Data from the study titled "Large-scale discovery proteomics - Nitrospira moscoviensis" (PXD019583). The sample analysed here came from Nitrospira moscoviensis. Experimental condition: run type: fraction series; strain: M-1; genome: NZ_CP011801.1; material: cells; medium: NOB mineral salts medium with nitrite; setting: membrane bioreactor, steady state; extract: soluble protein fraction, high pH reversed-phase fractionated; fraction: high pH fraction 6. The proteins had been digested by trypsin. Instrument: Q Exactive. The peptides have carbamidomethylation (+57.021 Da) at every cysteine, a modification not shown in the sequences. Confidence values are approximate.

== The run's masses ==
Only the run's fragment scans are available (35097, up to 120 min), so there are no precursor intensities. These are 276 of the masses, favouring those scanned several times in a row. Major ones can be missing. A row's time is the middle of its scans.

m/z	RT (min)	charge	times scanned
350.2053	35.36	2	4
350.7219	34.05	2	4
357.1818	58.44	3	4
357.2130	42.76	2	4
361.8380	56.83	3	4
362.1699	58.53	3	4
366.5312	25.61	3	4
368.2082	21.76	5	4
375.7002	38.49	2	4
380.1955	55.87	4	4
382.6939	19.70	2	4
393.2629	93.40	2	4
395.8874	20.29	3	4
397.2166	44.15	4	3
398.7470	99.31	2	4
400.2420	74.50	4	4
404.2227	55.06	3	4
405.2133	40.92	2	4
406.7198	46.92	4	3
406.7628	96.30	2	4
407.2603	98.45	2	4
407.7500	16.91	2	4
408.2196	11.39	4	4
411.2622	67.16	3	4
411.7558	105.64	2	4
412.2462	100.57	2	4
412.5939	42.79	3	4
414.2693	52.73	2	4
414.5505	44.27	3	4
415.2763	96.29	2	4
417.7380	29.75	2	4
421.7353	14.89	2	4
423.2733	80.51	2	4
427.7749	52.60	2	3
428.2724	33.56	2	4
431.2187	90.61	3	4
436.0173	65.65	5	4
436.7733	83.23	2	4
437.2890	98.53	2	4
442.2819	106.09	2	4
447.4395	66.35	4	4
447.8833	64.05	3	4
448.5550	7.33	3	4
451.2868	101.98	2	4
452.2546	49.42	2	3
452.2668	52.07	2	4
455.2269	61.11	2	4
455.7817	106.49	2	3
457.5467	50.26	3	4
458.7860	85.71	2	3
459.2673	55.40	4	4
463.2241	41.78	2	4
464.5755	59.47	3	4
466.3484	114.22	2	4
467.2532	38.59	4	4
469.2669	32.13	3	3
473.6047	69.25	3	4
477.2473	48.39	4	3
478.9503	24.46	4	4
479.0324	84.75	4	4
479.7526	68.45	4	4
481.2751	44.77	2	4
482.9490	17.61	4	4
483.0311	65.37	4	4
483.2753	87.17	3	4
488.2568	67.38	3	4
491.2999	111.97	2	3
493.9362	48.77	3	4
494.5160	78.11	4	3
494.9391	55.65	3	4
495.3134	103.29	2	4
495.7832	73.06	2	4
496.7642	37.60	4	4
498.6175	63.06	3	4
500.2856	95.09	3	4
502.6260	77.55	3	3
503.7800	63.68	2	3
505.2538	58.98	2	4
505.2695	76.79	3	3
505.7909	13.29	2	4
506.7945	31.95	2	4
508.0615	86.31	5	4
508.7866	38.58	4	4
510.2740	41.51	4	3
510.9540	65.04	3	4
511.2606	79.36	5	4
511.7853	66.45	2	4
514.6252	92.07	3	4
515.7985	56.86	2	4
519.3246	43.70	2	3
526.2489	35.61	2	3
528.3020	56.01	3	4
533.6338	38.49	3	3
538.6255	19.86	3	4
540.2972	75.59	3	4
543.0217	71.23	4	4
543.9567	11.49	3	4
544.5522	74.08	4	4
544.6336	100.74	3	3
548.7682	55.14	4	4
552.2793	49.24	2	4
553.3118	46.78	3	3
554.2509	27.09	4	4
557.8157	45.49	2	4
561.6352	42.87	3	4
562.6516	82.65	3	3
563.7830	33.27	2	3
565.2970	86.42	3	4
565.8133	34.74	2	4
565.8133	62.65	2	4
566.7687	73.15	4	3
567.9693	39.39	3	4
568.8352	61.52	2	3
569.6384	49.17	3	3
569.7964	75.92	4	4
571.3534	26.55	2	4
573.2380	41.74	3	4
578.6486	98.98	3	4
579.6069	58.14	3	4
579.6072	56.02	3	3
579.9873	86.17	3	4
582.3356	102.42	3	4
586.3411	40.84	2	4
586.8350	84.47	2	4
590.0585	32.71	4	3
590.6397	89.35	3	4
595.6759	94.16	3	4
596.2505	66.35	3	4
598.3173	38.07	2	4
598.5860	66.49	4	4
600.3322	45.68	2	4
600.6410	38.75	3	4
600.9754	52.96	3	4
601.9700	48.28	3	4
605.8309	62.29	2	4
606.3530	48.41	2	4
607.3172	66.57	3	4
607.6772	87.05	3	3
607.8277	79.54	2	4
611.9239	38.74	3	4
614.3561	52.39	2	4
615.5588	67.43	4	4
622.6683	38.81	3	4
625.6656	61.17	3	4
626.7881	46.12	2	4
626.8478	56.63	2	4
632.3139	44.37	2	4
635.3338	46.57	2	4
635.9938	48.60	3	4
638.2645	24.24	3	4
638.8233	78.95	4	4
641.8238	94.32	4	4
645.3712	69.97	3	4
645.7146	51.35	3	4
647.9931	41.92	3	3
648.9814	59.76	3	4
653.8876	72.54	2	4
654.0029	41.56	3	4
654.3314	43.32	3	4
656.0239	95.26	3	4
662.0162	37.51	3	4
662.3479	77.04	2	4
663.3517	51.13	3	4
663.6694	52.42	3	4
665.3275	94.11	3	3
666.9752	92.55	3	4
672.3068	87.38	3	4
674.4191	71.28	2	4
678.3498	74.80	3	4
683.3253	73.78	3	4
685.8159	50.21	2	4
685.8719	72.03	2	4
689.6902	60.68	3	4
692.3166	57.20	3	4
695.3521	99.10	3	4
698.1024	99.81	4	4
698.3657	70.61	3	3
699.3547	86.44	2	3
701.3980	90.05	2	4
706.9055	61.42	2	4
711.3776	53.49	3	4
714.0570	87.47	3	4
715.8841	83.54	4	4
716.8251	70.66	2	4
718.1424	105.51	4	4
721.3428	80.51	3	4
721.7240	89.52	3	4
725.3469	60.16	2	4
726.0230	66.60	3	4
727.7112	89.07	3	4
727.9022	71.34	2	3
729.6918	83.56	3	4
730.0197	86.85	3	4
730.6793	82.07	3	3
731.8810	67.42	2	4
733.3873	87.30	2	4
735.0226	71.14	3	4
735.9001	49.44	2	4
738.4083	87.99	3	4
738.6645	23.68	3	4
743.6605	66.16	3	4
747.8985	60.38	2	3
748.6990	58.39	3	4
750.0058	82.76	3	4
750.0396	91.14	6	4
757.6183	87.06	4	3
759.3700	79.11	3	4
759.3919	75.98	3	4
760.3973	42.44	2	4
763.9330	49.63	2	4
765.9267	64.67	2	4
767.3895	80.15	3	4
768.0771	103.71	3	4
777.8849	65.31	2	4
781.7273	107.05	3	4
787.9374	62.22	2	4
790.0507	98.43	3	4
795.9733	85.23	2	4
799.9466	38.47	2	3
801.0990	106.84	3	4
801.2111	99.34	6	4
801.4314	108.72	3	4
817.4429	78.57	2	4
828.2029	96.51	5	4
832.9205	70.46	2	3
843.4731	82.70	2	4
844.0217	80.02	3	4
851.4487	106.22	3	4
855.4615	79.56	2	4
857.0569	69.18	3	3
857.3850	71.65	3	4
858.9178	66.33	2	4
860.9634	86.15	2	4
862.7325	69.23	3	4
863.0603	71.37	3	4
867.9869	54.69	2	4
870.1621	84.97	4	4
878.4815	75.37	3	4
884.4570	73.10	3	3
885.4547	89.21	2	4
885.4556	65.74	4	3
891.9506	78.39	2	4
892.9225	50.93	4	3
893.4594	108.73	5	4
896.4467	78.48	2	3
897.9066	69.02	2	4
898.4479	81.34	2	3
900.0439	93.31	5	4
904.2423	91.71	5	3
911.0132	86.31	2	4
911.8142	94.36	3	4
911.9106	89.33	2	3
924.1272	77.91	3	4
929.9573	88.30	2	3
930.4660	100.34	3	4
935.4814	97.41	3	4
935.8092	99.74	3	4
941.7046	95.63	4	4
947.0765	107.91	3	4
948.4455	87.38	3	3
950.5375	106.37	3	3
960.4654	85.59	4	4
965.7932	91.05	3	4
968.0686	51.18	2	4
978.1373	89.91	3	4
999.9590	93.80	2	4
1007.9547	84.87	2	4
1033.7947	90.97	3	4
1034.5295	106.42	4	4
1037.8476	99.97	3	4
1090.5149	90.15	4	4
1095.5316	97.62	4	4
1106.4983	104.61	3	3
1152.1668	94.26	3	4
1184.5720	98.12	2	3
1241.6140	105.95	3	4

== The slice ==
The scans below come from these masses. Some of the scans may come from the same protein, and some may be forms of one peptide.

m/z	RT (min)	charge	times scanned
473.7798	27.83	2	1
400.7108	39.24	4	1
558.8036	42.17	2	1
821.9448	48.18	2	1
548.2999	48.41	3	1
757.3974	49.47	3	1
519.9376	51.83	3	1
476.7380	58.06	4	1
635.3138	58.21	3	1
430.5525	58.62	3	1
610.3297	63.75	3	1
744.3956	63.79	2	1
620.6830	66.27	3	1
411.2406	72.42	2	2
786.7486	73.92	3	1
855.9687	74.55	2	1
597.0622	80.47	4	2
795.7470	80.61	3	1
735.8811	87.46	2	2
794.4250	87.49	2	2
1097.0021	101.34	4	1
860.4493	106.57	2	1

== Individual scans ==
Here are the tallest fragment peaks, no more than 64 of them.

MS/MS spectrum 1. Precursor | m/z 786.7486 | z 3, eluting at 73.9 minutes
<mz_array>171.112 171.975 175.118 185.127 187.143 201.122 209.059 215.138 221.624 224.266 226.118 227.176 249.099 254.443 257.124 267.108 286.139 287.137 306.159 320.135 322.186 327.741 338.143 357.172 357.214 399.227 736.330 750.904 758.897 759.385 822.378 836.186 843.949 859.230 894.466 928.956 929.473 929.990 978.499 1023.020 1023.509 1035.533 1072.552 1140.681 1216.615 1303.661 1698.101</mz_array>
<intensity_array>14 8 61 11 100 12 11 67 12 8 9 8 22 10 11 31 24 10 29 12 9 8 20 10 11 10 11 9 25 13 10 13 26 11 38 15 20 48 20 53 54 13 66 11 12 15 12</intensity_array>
Assigned peaks: 187.143 -> a2, 215.138 -> b2, 1072.552 -> y20^2+, 175.118 -> y1, 1023.020 -> y19^2+, 929.990 -> y17^2+, 894.466 -> y16^2+, 843.949 -> y15^2+, 758.897 -> y13^2+, 286.139 -> internal-VGE, 1303.661 -> y11, 171.112 -> internal-AV
Possible sequences:
1) TLVGEATAVGRPAQLFEVQTDR (90%)

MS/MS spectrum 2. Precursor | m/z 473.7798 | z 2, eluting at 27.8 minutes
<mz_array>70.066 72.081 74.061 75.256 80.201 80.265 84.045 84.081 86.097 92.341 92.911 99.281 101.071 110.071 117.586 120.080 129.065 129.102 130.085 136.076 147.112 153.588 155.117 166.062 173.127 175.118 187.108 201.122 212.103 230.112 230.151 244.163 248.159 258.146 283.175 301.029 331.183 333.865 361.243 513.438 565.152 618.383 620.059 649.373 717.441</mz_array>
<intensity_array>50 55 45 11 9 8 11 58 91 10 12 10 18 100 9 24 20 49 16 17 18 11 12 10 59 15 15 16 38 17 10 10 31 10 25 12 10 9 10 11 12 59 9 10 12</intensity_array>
Assigned peaks: 86.097 -> L/I immonium, 618.383 -> y6, 84.081 -> K-17 immonium, 72.081 -> V immonium, 129.102 -> y1-18, 74.061 -> T immonium, 212.103 -> b3-18, 248.159 -> y2, 129.065 -> b2, 101.071 -> a2, 147.112 -> y1, 230.112 -> b3, 130.085 -> y1-17, 717.441 -> y7, 258.146 -> internal-SVA, 361.243 -> y3, 230.151 -> y2-18
Possible sequences:
1) GATVSVALTK (99%)

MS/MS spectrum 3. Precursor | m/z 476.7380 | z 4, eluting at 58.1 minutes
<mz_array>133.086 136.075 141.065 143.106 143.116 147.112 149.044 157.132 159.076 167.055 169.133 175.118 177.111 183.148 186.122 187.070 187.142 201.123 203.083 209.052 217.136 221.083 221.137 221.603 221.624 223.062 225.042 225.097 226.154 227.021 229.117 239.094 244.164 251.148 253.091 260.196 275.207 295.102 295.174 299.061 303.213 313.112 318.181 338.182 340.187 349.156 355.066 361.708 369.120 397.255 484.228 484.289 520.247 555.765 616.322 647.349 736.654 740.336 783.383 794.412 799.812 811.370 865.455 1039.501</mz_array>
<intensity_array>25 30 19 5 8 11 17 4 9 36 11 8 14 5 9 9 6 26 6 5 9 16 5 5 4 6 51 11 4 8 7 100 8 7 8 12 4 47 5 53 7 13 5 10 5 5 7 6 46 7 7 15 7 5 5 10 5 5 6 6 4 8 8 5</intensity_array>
Assigned peaks: 136.075 -> Y immonium, 484.289 -> y4, 260.196 -> y2, 147.112 -> y1, 647.349 -> y5, 159.076 -> a2, 187.070 -> b2, 865.455 -> y7, 811.370 -> b7, 520.247 -> b9^2+, 397.255 -> y3, 794.412 -> y6, 783.383 -> a7, 555.765 -> b10^2+, 1039.501 -> b9
Possible sequences:
1) ADLMKDHVEAFYSHLK (99%)

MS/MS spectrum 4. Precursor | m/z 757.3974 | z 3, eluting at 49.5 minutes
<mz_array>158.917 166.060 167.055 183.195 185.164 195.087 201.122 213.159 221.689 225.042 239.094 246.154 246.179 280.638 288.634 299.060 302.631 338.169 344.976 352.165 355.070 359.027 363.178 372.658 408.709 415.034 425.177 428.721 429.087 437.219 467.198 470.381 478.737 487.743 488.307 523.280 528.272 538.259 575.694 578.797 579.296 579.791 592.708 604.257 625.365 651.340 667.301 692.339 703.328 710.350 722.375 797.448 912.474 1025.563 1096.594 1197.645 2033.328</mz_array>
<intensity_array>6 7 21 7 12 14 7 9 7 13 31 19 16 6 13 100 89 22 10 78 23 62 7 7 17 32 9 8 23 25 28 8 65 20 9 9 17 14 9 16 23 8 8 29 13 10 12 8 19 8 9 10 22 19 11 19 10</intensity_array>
Assigned peaks: 302.631 -> b6^2+, 352.165 -> b7^2+, 478.737 -> b10-18^2+, 604.257 -> b6, 467.198 -> b5, 437.219 -> b9^2+, 579.296 -> b12-18^2+ isotope, 912.474 -> y8, 487.743 -> b10^2+, 1197.645 -> y11, 1025.563 -> y9, 703.328 -> b7, 408.709 -> b8^2+, 528.272 -> b11-18^2+, 578.797 -> b12-18^2+, 246.179 -> y2, 195.087 -> b2, 625.365 -> y5, 185.164 -> internal-VL-28, 1096.594 -> y10, 797.448 -> y7, 213.159 -> internal-VL, 488.307 -> y4, 425.177 -> internal-DATH, 201.122 -> internal-TV
Possible sequences:
1) HGSGQHVLGTVTAIDATHIEVK (99%)

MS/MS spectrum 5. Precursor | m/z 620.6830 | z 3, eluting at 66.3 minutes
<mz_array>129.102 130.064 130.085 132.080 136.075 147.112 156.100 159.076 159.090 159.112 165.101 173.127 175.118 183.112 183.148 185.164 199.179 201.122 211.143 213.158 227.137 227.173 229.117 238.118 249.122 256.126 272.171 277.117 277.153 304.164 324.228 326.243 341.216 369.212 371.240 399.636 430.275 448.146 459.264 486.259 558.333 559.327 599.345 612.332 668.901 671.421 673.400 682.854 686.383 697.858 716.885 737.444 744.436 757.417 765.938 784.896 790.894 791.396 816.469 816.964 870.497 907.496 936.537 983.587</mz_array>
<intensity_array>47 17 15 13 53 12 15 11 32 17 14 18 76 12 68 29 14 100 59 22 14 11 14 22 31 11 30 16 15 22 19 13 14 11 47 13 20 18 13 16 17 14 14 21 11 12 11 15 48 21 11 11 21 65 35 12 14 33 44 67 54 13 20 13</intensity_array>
Assigned peaks: 201.122 -> a2, 175.118 -> y1, 816.964 -> y15^2+ isotope, 816.469 -> y15^2+, 765.938 -> y14^2+, 430.275 -> y4, 558.333 -> y5, 229.117 -> b2, 671.421 -> y6, 737.444 -> y13^2+, 668.901 -> y12^2+
Possible sequences:
1) DITGHERPIGILQAALR (99%)

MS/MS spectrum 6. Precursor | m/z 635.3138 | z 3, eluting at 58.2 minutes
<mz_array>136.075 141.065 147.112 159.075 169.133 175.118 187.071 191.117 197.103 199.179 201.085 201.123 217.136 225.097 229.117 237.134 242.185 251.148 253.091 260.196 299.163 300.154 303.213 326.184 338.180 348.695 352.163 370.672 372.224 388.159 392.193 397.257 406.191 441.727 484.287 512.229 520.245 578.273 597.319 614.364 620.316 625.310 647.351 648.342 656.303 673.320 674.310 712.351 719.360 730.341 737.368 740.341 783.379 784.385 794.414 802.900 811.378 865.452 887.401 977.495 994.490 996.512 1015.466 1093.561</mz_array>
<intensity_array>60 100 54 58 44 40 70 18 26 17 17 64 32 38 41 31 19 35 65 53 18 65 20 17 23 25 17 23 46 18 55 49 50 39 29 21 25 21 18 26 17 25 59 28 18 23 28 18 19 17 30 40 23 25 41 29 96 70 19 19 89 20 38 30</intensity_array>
Same neutral mass as scan 3, at another charge and at about the same time. The peaks in common include scan 3's b9^2+, y1, y2, y3, y4, y5, y6 and y7.
Assigned peaks: 811.378 -> b7, 994.490 -> y8, 187.071 -> b2, 865.452 -> y7, 300.154 -> b3, 253.091 -> internal-DH, 201.123 -> internal-DL-28, 136.075 -> Y immonium, 647.351 -> y5, 159.075 -> a2, 147.112 -> y1, 260.196 -> y2, 406.191 -> b7^2+, 397.257 -> y3, 229.117 -> internal-DL, 794.414 -> y6, 225.097 -> internal-SH, 251.148 -> internal-HL, 237.134 -> internal-HV, 737.368 -> y12^2+, 1093.561 -> y9, 802.900 -> y13^2+, 484.287 -> y4, 674.310 -> b6, 197.103 -> internal-SH-28, 520.245 -> b9^2+, 783.379 -> a7, 338.180 -> internal-SHL, 673.320 -> y11^2+, 512.229 -> internal-MKDH, 242.185 -> y2-18, 388.159 -> internal-YSH, 656.303 -> b6-18, 352.163 -> internal-DHV, 201.085 -> internal-EA
Possible sequences:
1) ADLMKDHVEAFYSHLK (99%)

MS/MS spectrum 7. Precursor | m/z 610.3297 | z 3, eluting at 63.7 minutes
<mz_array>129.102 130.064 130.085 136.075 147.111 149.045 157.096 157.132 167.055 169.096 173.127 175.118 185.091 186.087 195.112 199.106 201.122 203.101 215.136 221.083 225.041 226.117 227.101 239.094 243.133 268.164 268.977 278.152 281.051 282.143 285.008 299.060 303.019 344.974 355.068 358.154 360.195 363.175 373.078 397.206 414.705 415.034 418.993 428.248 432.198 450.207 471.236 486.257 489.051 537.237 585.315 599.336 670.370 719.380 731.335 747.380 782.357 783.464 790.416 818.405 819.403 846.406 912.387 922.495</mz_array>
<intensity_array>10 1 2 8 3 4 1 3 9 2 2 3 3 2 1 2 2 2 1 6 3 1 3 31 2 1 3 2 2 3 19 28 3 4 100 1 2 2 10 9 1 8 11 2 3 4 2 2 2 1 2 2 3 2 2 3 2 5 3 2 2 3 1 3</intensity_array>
Assigned peaks: 397.206 -> y4, 783.464 -> b7, 670.370 -> b6, 185.091 -> y2-18, 282.143 -> y3-18, 157.132 -> a2, 846.406 -> y9, 731.335 -> y8-18, 428.248 -> b4, 203.101 -> y2, 414.705 -> y9-18^2+
Possible sequences:
1) ALKDLEILSPAGHSPPSP (90%)

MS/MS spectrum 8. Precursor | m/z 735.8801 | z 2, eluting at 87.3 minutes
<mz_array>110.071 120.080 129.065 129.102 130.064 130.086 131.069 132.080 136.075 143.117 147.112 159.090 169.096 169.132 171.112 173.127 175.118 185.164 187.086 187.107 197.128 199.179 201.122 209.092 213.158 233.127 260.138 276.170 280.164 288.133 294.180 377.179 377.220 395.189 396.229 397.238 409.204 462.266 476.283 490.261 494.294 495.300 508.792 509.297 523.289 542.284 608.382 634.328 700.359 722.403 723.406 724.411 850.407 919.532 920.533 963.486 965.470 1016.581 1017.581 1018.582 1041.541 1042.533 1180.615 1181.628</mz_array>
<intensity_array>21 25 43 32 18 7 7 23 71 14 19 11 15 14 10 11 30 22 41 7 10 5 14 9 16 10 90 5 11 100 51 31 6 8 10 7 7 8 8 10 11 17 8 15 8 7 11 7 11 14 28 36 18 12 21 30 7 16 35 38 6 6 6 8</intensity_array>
Assigned peaks: 377.179 -> b4-18, 175.118 -> y1, 963.486 -> y9, 850.407 -> y8, 280.164 -> a3, 490.261 -> b5-18, 209.092 -> b2, 395.189 -> b4, 965.470 -> b10, 634.328 -> y6
Possible sequences:
1) (-17.03)-QPVSILDTGATVMR (90%)

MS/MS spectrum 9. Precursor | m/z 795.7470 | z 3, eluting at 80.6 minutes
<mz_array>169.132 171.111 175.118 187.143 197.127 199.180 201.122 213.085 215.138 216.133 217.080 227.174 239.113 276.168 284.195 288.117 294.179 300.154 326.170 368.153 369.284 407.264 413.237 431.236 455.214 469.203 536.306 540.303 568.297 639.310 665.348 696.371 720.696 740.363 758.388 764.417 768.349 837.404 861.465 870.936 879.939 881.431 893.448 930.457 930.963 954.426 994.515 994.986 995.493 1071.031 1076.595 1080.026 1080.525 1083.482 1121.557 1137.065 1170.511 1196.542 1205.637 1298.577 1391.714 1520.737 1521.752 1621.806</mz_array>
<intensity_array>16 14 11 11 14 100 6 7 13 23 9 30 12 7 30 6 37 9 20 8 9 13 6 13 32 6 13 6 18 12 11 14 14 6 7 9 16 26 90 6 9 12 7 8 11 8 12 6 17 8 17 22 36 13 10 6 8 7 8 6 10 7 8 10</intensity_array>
Assigned peaks: 199.180 -> a2, 861.465 -> y7, 294.179 -> y2, 1080.525 -> y18^2+ isotope, 455.214 -> internal-PVEE, 284.195 -> b3, 227.174 -> b2, 216.133 -> internal-SK, 1080.026 -> y18^2+, 326.170 -> internal-PVE, 568.297 -> internal-PVEEI, 1076.595 -> y9, 169.132 -> internal-PV-28, 197.127 -> internal-PV, 171.111 -> internal-LG, 696.371 -> y11^2+, 536.306 -> y4, 407.264 -> y3, 431.236 -> y7^2+, 239.113 -> internal-TH, 994.515 -> b9, 665.348 -> y5, 930.963 -> y15^2+ isotope, 1391.714 -> y11, 1621.806 -> b14, 300.154 -> internal-GLE, 879.939 -> y14^2+, 217.080 -> internal-ES, 764.417 -> b7, 930.457 -> y15^2+, 1521.752 -> y12 isotope, 368.153 -> internal-ETH, 1205.637 -> y10, 1071.031 -> y18-18^2+, 276.168 -> y2-18, 1520.737 -> y12, 870.936 -> y14-18^2+, 994.986 -> y16^2+, 469.203 -> internal-ETHT, 413.237 -> internal-LGLE
Possible sequences:
1) ILGLETHTEWESKPVEEIFK (99%)

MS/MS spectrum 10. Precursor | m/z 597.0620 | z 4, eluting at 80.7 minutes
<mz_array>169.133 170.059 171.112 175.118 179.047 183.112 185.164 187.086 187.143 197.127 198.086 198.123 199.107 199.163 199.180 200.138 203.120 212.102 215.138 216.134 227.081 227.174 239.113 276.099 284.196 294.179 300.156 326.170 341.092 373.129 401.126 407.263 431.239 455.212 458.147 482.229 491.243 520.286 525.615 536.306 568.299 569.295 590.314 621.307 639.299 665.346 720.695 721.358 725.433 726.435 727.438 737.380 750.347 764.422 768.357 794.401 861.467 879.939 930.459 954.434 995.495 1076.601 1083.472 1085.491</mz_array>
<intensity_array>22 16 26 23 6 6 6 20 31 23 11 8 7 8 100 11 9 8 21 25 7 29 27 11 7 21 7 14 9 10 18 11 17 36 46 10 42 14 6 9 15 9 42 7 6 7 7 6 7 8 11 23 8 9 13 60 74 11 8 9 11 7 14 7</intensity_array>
The same neutral mass as scan 9, in a different charge state and at about the same time. The peaks in common include that scan's y3, y4, y5, y7, y7^2+, y9, y14^2+ and y15^2+.
Assigned peaks: 199.180 -> a2, 861.467 -> y7, 455.212 -> internal-PVEE, 227.174 -> b2, 294.179 -> y2, 431.239 -> y7^2+, 568.299 -> internal-PVEEI, 326.170 -> internal-PVE, 407.263 -> y3, 879.939 -> y14^2+, 536.306 -> y4, 764.422 -> b7, 930.459 -> y15^2+, 1076.601 -> y9, 284.196 -> b3, 665.346 -> y5, 300.156 -> internal-GLE
Possible sequences:
1) ILGLETHTEWESKPVEEIFK (99%)

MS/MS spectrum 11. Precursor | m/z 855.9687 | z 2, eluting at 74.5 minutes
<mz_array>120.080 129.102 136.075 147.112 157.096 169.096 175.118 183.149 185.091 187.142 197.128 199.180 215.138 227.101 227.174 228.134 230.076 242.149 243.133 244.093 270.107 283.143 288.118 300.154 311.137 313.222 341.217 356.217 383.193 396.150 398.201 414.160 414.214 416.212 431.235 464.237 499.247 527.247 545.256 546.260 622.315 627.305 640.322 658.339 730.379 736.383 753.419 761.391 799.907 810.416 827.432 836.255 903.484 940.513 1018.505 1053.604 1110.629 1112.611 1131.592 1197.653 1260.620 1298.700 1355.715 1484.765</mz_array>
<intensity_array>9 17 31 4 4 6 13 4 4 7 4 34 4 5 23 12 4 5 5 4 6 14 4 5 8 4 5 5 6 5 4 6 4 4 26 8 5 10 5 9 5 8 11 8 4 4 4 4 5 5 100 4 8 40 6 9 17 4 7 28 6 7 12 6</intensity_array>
Assigned peaks: 827.432 -> y8, 940.513 -> y9, 199.180 -> a2, 1197.653 -> y12, 431.235 -> y4, 227.174 -> b2, 1110.629 -> y11, 175.118 -> y1, 1355.715 -> y14, 640.322 -> b7-18, 546.260 -> y5, 1053.604 -> y10, 658.339 -> b7, 1298.700 -> y13, 1484.765 -> y15, 270.107 -> internal-EGT-18, 169.096 -> internal-PA, 356.217 -> b3, 243.133 -> internal-LE, 810.416 -> y8-17, 300.154 -> internal-LEG, 288.118 -> internal-EGT, 753.419 -> b8-18, 215.138 -> internal-LE-28, 730.379 -> y7, 244.093 -> internal-DQ
Possible sequences:
1) LLEGTSGIIPAIDQAGR (99%)

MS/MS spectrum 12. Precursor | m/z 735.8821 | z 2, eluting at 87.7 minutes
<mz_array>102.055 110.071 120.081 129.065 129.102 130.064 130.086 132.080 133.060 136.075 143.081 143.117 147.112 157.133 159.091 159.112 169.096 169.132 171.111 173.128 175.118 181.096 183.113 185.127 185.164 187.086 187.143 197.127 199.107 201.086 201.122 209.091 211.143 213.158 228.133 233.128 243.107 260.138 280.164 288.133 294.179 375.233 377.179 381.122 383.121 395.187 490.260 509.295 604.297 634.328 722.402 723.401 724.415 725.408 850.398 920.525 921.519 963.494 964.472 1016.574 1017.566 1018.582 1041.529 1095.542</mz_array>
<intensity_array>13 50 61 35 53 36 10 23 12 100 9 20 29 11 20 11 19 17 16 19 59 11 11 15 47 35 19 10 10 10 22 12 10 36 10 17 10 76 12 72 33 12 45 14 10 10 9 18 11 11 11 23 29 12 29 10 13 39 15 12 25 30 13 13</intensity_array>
Same precursor as scan 8 and at about the same time. Shared peaks include that scan's b2, b4, y1, y6, y8 and y9.
Assigned peaks: 175.118 -> y1, 377.179 -> b4-18, 963.494 -> y9, 850.398 -> y8, 209.091 -> b2, 280.164 -> a3, 634.328 -> y6, 181.096 -> a2, 395.187 -> b4, 490.260 -> b5-18
Possible sequences:
1) (-17.03)-QPVSILDTGATVMR (90%)

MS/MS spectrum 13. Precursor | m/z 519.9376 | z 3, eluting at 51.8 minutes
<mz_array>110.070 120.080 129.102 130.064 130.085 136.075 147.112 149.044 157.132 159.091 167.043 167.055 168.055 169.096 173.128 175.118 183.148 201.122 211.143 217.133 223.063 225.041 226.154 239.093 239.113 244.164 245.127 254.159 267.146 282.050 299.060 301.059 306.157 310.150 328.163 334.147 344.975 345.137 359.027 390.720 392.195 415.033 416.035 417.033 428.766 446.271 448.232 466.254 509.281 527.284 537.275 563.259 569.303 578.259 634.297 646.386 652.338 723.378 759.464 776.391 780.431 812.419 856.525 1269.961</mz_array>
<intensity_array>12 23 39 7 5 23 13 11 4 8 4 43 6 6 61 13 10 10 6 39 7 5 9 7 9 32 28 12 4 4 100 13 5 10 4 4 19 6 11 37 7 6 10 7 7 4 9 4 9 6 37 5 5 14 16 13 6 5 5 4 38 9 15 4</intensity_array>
Assigned peaks: 173.128 -> a2, 129.102 -> y1-18, 780.431 -> y7, 390.720 -> y7^2+, 537.275 -> internal-PRPGE, 244.164 -> y2, 120.080 -> F immonium, 578.259 -> internal-PFFAD, 147.112 -> y1, 201.122 -> b2, 226.154 -> y2-18, 448.232 -> y8^2+, 392.195 -> internal-PFF, 527.284 -> y5, 130.085 -> y1-17
Possible sequences:
1) TVPFFADPRPGEPK (90%)

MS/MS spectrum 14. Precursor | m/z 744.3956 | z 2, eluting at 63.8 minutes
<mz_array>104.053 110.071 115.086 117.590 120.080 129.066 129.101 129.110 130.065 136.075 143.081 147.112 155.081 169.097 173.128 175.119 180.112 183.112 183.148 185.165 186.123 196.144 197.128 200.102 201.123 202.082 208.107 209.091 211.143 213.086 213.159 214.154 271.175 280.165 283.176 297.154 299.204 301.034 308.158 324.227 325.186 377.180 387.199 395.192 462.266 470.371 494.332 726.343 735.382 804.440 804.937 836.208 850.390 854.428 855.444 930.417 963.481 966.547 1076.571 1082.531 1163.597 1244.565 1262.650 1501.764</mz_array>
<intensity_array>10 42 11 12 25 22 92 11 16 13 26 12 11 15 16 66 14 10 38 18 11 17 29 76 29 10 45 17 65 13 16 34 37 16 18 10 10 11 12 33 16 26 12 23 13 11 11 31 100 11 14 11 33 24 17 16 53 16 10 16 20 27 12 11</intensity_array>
Assigned peaks: 735.382 -> y7, 175.119 -> y1, 963.481 -> y9, 208.107 -> b2-18, 395.192 -> b4-17, 1163.597 -> y11, 209.091 -> b2-17, 325.186 -> b3, 308.158 -> b3-17, 104.053 -> M immonium, 1076.571 -> y10
Possible sequences:
1) QPVSILDTGATVMR (90%)

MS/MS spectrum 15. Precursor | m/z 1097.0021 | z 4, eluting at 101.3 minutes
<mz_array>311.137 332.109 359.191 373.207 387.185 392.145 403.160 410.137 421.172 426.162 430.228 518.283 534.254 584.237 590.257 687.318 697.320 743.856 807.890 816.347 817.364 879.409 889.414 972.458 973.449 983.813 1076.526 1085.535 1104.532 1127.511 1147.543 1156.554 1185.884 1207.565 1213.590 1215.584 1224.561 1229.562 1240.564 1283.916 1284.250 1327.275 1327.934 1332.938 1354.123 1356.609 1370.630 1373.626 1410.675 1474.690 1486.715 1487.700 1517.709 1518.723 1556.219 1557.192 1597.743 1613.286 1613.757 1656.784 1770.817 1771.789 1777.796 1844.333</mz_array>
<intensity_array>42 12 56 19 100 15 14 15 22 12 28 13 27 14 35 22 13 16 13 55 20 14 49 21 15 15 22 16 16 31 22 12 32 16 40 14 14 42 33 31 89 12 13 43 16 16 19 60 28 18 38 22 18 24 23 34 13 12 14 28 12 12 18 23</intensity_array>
Assigned peaks: 387.185 -> b4, 1284.250 -> y32^3+ isotope, 1373.626 -> y12, 359.191 -> a4, 816.347 -> y7, 889.414 -> y15^2+, 1332.938 -> y33^3+, 1229.562 -> y31^3+, 311.137 -> internal-FY, 1213.590 -> y11, 1486.715 -> y13, 590.257 -> y5, 1240.564 -> y21^2+, 1185.884 -> y30^3+, 1283.916 -> y32^3+, 1127.511 -> y19^2+, 430.228 -> y4, 1410.675 -> y24^2+, 534.254 -> b5, 1556.219 -> y26^2+, 687.318 -> y12^2+, 1147.543 -> y29^3+, 972.458 -> y8, 1370.630 -> y34^3+, 373.207 -> y3, 1474.690 -> y25^2+, 743.856 -> y13^2+, 1085.535 -> y9, 1104.532 -> y28^3+, 1356.609 -> y12-17, 1354.123 -> y23^2+, 410.137 -> internal-YMD, 879.409 -> y22^3+, 1597.743 -> y14-17, 697.320 -> b6, 807.890 -> y14^2+, 332.109 -> internal-DES
Possible sequences:
1) DSAIFYMDESLYQLARPEPYTDYQLCGALRPECGPEK picked at isotope +2 (95%)
2) DSAIFYMDESLYQ(+0.98)LARPEPYTDYQLCGALRPECGPEK picked at isotope +1 (5%)

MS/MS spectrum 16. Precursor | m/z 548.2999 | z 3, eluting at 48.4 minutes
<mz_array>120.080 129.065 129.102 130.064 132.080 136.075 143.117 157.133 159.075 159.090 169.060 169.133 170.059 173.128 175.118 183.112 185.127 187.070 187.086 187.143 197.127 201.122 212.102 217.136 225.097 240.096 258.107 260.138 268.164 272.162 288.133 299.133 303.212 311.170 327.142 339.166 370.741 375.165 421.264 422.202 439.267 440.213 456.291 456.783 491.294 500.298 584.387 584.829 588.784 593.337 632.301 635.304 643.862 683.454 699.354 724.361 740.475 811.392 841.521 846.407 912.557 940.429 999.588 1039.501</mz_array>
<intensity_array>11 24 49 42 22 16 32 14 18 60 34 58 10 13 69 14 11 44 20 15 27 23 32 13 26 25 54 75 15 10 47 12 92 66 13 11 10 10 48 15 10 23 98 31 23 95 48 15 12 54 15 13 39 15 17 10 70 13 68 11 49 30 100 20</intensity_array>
Assigned peaks: 999.588 -> y10, 456.291 -> y4, 500.298 -> y10^2+, 260.138 -> internal-TW-28, 740.475 -> y7, 175.118 -> y1, 841.521 -> y8, 159.090 -> W immonium, 258.107 -> b3, 593.337 -> y11^2+, 912.557 -> y9, 421.264 -> y8^2+, 584.387 -> y5, 288.133 -> internal-TW, 187.070 -> b2, 643.862 -> y12^2+, 169.060 -> b2-18, 456.783 -> y9^2+, 240.096 -> b3-18, 129.065 -> internal-GA, 201.122 -> internal-VT, 491.294 -> y10-18^2+, 440.213 -> b5-18, 159.075 -> a2, 683.454 -> y6, 584.829 -> y11-17^2+, 157.133 -> internal-AL-28, 183.112 -> internal-VT-18, 173.128 -> internal-VT-28, 185.127 -> internal-AL, 339.166 -> b4-18, 439.267 -> y4-17, 272.162 -> internal-AVT, 370.741 -> y7^2+, 375.165 -> internal-TWS
Possible sequences:
1) EGAVTWSATGVKPALR (99%)

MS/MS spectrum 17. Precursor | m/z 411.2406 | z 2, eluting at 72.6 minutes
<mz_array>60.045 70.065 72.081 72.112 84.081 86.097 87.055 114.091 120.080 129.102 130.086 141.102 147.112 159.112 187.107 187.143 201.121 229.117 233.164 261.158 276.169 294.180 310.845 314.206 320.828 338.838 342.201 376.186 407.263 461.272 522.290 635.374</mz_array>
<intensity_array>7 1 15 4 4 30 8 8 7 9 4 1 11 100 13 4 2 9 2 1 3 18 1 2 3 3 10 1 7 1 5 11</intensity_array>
Assigned peaks: 159.112 -> a2, 86.097 -> L/I immonium, 294.180 -> y2, 72.081 -> V immonium, 187.107 -> b2, 635.374 -> y5, 147.112 -> y1, 342.201 -> internal-LDL, 129.102 -> y1-18, 229.117 -> internal-LD, 407.263 -> y3, 120.080 -> F immonium, 60.045 -> a1, 522.290 -> y4, 130.086 -> y1-17, 84.081 -> K-17 immonium, 276.169 -> y2-18, 201.121 -> internal-LD-28, 233.164 -> internal-LF-28, 376.186 -> internal-DLF, 261.158 -> internal-LF
Possible sequences:
1) SVLDLFK (99%)

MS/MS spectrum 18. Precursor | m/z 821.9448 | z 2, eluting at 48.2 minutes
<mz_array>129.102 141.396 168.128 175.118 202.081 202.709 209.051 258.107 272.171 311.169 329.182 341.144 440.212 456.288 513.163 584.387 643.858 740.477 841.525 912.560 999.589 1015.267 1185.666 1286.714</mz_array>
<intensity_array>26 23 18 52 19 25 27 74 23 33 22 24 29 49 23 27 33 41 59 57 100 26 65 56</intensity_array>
The same neutral mass as scan 16, at another charge and at about the same time. The peaks in common include that scan's y1, y4, y5, y7, y8, y9, y10 and y12^2+.
Assigned peaks: 999.589 -> y10, 258.107 -> b3, 1185.666 -> y11, 841.525 -> y8, 912.560 -> y9, 1286.714 -> y12, 175.118 -> y1, 456.288 -> y4, 740.477 -> y7, 643.858 -> y12^2+, 440.212 -> b5-18, 584.387 -> y5, 329.182 -> internal-GAVT
Possible sequences:
1) EGAVTWSATGVKPALR (99%)

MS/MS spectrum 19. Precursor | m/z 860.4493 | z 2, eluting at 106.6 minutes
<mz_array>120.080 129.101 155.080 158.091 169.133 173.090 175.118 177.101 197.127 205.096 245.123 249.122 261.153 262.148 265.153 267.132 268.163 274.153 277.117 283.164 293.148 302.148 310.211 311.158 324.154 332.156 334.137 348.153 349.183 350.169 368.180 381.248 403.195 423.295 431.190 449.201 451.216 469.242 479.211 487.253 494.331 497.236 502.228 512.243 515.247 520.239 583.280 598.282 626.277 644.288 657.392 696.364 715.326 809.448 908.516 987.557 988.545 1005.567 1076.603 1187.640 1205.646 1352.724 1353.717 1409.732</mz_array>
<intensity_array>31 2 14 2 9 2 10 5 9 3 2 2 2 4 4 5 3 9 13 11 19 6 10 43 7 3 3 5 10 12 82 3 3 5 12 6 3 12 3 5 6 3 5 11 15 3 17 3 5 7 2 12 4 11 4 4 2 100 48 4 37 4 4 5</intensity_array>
Assigned peaks: 1005.567 -> y8, 1076.603 -> y9, 120.080 -> F immonium, 644.288 -> b6, 348.153 -> internal-EFA, 715.326 -> b7, 1187.640 -> y10-17, 987.557 -> y8-18, 129.101 -> y1-18, 988.545 -> y8-17
Possible sequences:
1) QQGTTQAEREFALLK (60%)

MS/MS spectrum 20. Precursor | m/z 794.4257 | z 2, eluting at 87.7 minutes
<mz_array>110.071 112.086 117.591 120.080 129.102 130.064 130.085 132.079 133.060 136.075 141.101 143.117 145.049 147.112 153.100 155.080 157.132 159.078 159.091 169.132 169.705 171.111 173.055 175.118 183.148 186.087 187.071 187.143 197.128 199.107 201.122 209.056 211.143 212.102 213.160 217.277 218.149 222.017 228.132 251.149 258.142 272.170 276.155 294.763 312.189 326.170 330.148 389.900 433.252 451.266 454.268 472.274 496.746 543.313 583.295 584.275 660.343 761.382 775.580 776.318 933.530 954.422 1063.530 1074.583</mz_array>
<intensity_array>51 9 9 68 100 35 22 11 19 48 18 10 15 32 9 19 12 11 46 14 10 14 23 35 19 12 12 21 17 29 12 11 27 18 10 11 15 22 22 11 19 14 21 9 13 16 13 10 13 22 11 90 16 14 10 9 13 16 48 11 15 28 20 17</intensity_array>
Assigned peaks: 129.102 -> y1-18, 472.274 -> y4, 147.112 -> y1, 211.143 -> b2, 130.085 -> y1-17, 276.155 -> y2, 258.142 -> y2-18, 183.148 -> a2, 1074.583 -> y10, 326.170 -> internal-PVE, 761.382 -> y7, 312.189 -> b3, 660.343 -> y6, 330.148 -> internal-PTM, 454.268 -> y4-18, 583.295 -> b6-18
Possible sequences:
1) LPTMASLITGMPVEK (99%)

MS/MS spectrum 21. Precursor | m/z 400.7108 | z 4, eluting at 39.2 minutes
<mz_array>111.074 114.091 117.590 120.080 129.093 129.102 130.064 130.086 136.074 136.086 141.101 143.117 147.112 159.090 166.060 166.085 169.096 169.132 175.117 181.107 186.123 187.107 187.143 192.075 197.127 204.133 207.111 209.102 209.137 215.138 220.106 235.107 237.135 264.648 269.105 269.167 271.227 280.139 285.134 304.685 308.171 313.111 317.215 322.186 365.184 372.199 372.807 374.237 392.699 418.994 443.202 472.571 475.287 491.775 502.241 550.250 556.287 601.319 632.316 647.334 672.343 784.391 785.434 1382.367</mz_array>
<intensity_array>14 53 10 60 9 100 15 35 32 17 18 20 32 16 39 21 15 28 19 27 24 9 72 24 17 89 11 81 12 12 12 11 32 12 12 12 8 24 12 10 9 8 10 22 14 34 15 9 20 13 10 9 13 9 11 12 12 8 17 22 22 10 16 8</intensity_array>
Assigned peaks: 129.102 -> y1-18, 204.133 -> y2, 120.080 -> F immonium, 130.086 -> y1-17, 136.074 -> Y immonium, 147.112 -> y1, 186.123 -> y2-18, 280.139 -> internal-AHA, 322.186 -> b3, 647.334 -> y7, 392.699 -> y8^2+, 475.287 -> y5, 556.287 -> b5, 317.215 -> y3, 443.202 -> internal-AHAY, 784.391 -> y8, 374.237 -> y4, 187.107 -> y2-17, 472.571 -> y13^3+
Possible sequences:
1) LAHAYLFHGDTGIGK (99%)
Further peaks fit a co-eluting peptide: TLVHPAPVIAVHMSK, 4+, precursor 400.73. Ions: 215.138 -> b2, 365.184 -> y3, 502.241 -> y4, 672.343 -> y6, 785.434 -> y7

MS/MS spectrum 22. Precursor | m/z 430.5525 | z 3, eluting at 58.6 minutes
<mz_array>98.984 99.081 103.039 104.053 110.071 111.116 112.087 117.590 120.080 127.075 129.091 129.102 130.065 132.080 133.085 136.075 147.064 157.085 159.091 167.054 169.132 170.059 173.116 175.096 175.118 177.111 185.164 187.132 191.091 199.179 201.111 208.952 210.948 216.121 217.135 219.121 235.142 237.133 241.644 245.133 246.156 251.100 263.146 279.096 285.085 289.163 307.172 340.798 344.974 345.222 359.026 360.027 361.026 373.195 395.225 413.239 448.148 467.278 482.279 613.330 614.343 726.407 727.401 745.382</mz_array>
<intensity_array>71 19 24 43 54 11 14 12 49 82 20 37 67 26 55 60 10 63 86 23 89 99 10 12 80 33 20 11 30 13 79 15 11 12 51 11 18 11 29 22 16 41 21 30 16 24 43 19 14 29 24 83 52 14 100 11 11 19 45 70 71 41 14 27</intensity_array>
Assigned peaks: 159.091 -> W immonium, 175.118 -> y1, 613.330 -> y5, 136.075 -> Y immonium, 110.071 -> H immonium, 482.279 -> y4, 104.053 -> M immonium, 726.407 -> y6, 345.222 -> y3, 241.644 -> y4^2+, 246.156 -> y2, 112.087 -> R-17 immonium, 413.239 -> y7^2+, 173.116 -> y3^2+
Possible sequences:
1) WDYVIMHVAR (99%)

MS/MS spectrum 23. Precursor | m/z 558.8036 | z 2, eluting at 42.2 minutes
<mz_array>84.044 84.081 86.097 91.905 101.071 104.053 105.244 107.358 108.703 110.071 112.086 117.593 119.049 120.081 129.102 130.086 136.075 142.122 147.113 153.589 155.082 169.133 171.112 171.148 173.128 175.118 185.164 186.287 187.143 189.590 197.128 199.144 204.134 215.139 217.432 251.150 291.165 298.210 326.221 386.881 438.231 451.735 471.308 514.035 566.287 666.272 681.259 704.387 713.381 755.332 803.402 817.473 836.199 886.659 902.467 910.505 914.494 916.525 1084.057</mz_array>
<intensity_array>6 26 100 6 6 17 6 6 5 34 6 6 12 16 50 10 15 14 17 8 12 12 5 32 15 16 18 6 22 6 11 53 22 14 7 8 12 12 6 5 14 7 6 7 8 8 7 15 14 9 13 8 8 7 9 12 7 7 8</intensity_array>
Assigned peaks: 86.097 -> L/I immonium, 129.102 -> y1-18, 110.071 -> H immonium, 84.081 -> K-17 immonium, 204.134 -> y2, 187.143 -> a2, 147.113 -> y1, 120.081 -> F immonium, 215.139 -> b2, 438.231 -> y4, 803.402 -> y7, 291.165 -> y3, 197.128 -> b2-18, 130.086 -> y1-17, 902.467 -> y8, 566.287 -> b5, 451.735 -> y8^2+
Possible sequences:
1) LTVDHIFSGK (99%)

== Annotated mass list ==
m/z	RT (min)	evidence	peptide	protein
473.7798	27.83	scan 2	GATVSVALTK	DUF5666 domain-containing protein (A0A0K2G7S6)
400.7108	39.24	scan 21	LAHAYLFHGDTGIGK	holB
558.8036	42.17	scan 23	LTVDHIFSGK	M23ase beta-sheet core domain-containing protein (A0A0K2GG63)
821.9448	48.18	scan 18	EGAVTWSATGVKPALR	Uncharacterized protein (A0A0K2GIW1)
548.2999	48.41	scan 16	EGAVTWSATGVKPALR	Uncharacterized protein (A0A0K2GIW1)
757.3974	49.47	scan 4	HGSGQHVLGTVTAIDATHIEVK	DUF5666 domain-containing protein (A0A0K2G7S6)
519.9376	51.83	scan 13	TVPFFADPRPGEPK	M23ase beta-sheet core domain-containing protein (A0A0K2GG63)
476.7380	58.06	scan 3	ADLMKDHVEAFYSHLK	Tetratricopeptide repeat protein (A0A0K2GGZ1)
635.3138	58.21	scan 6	ADLMKDHVEAFYSHLK	Tetratricopeptide repeat protein (A0A0K2GGZ1)
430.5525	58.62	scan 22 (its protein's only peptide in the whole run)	WDYVIMHVAR	Uncharacterized protein (A0A0K2GB18) (rests on one peptide)
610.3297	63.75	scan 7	ALKDLEILSPAGHSPPSP	Tetratricopeptide repeat protein (A0A0K2GGZ1)
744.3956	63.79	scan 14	QPVSILDTGATVMR	Uncharacterized protein (A0A0K2GIW1)
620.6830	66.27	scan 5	DITGHERPIGILQAALR	holB
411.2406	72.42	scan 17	SVLDLFK	Uncharacterized protein (A0A0K2GIW1)
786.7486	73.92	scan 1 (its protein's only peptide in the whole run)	TLVGEATAVGRPAQLFEVQTDR	DUF4412 domain-containing protein (A0A0K2GGT2) (rests on one peptide)
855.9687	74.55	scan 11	LLEGTSGIIPAIDQAGR	Transporter (A0A0K2GAS0)
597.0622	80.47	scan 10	ILGLETHTEWESKPVEEIFK	Uncharacterized protein (A0A0K2GIW1)
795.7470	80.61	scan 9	ILGLETHTEWESKPVEEIFK	Uncharacterized protein (A0A0K2GIW1)
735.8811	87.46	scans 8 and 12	(-17.03)-QPVSILDTGATVMR	Uncharacterized protein (A0A0K2GIW1)
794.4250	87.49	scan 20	LPTMASLITGMPVEK	Uncharacterized protein (A0A0K2GIW1)
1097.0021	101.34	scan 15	DSAIFYMDESLYQLARPEPYTDYQLCGALRPECGPEK picked at isotope +2	Uncharacterized protein (A0A0K2GIW1)
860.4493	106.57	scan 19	QQGTTQAEREFALLK (uncertain)	Tetratricopeptide repeat protein (A0A0K2GGZ1), if the peptide is right

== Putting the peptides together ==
- Scans 2 and 4: 2 peptides of DUF5666 domain-containing protein (NITMOv2_0572, A0A0K2G7S6). These scans cover residues 21-42 and 46-55 of its 110 residues.
- Scans 3, 6 and 7: 2 peptides of Tetratricopeptide repeat protein (NITMOv2_3816, A0A0K2GGZ1). These scans cover residues 31-46 and 143-160 of its 160 residues. Scan 19 may belong here too.
- Scans 5 and 21: 2 peptides of DNA polymerase III subunit delta' (holB, A0A0K2GFV6). These scans cover residues 27-43 and 47-61 of its 364 residues.
- Scans 8, 9, 10, 12, 14, 15, 16, 17, 18 and 20: 6 peptides of Uncharacterized protein (NITMOv2_4502, A0A0K2GIW1). These scans cover residues 80-110, 141-177, 240-246 and 297-330 of its 342 residues.
- Scans 13 and 23: 2 peptides of M23ase beta-sheet core domain-containing protein (NITMOv2_3548, A0A0K2GG63). These scans cover residues 79-92 and 230-239 of its 323 residues.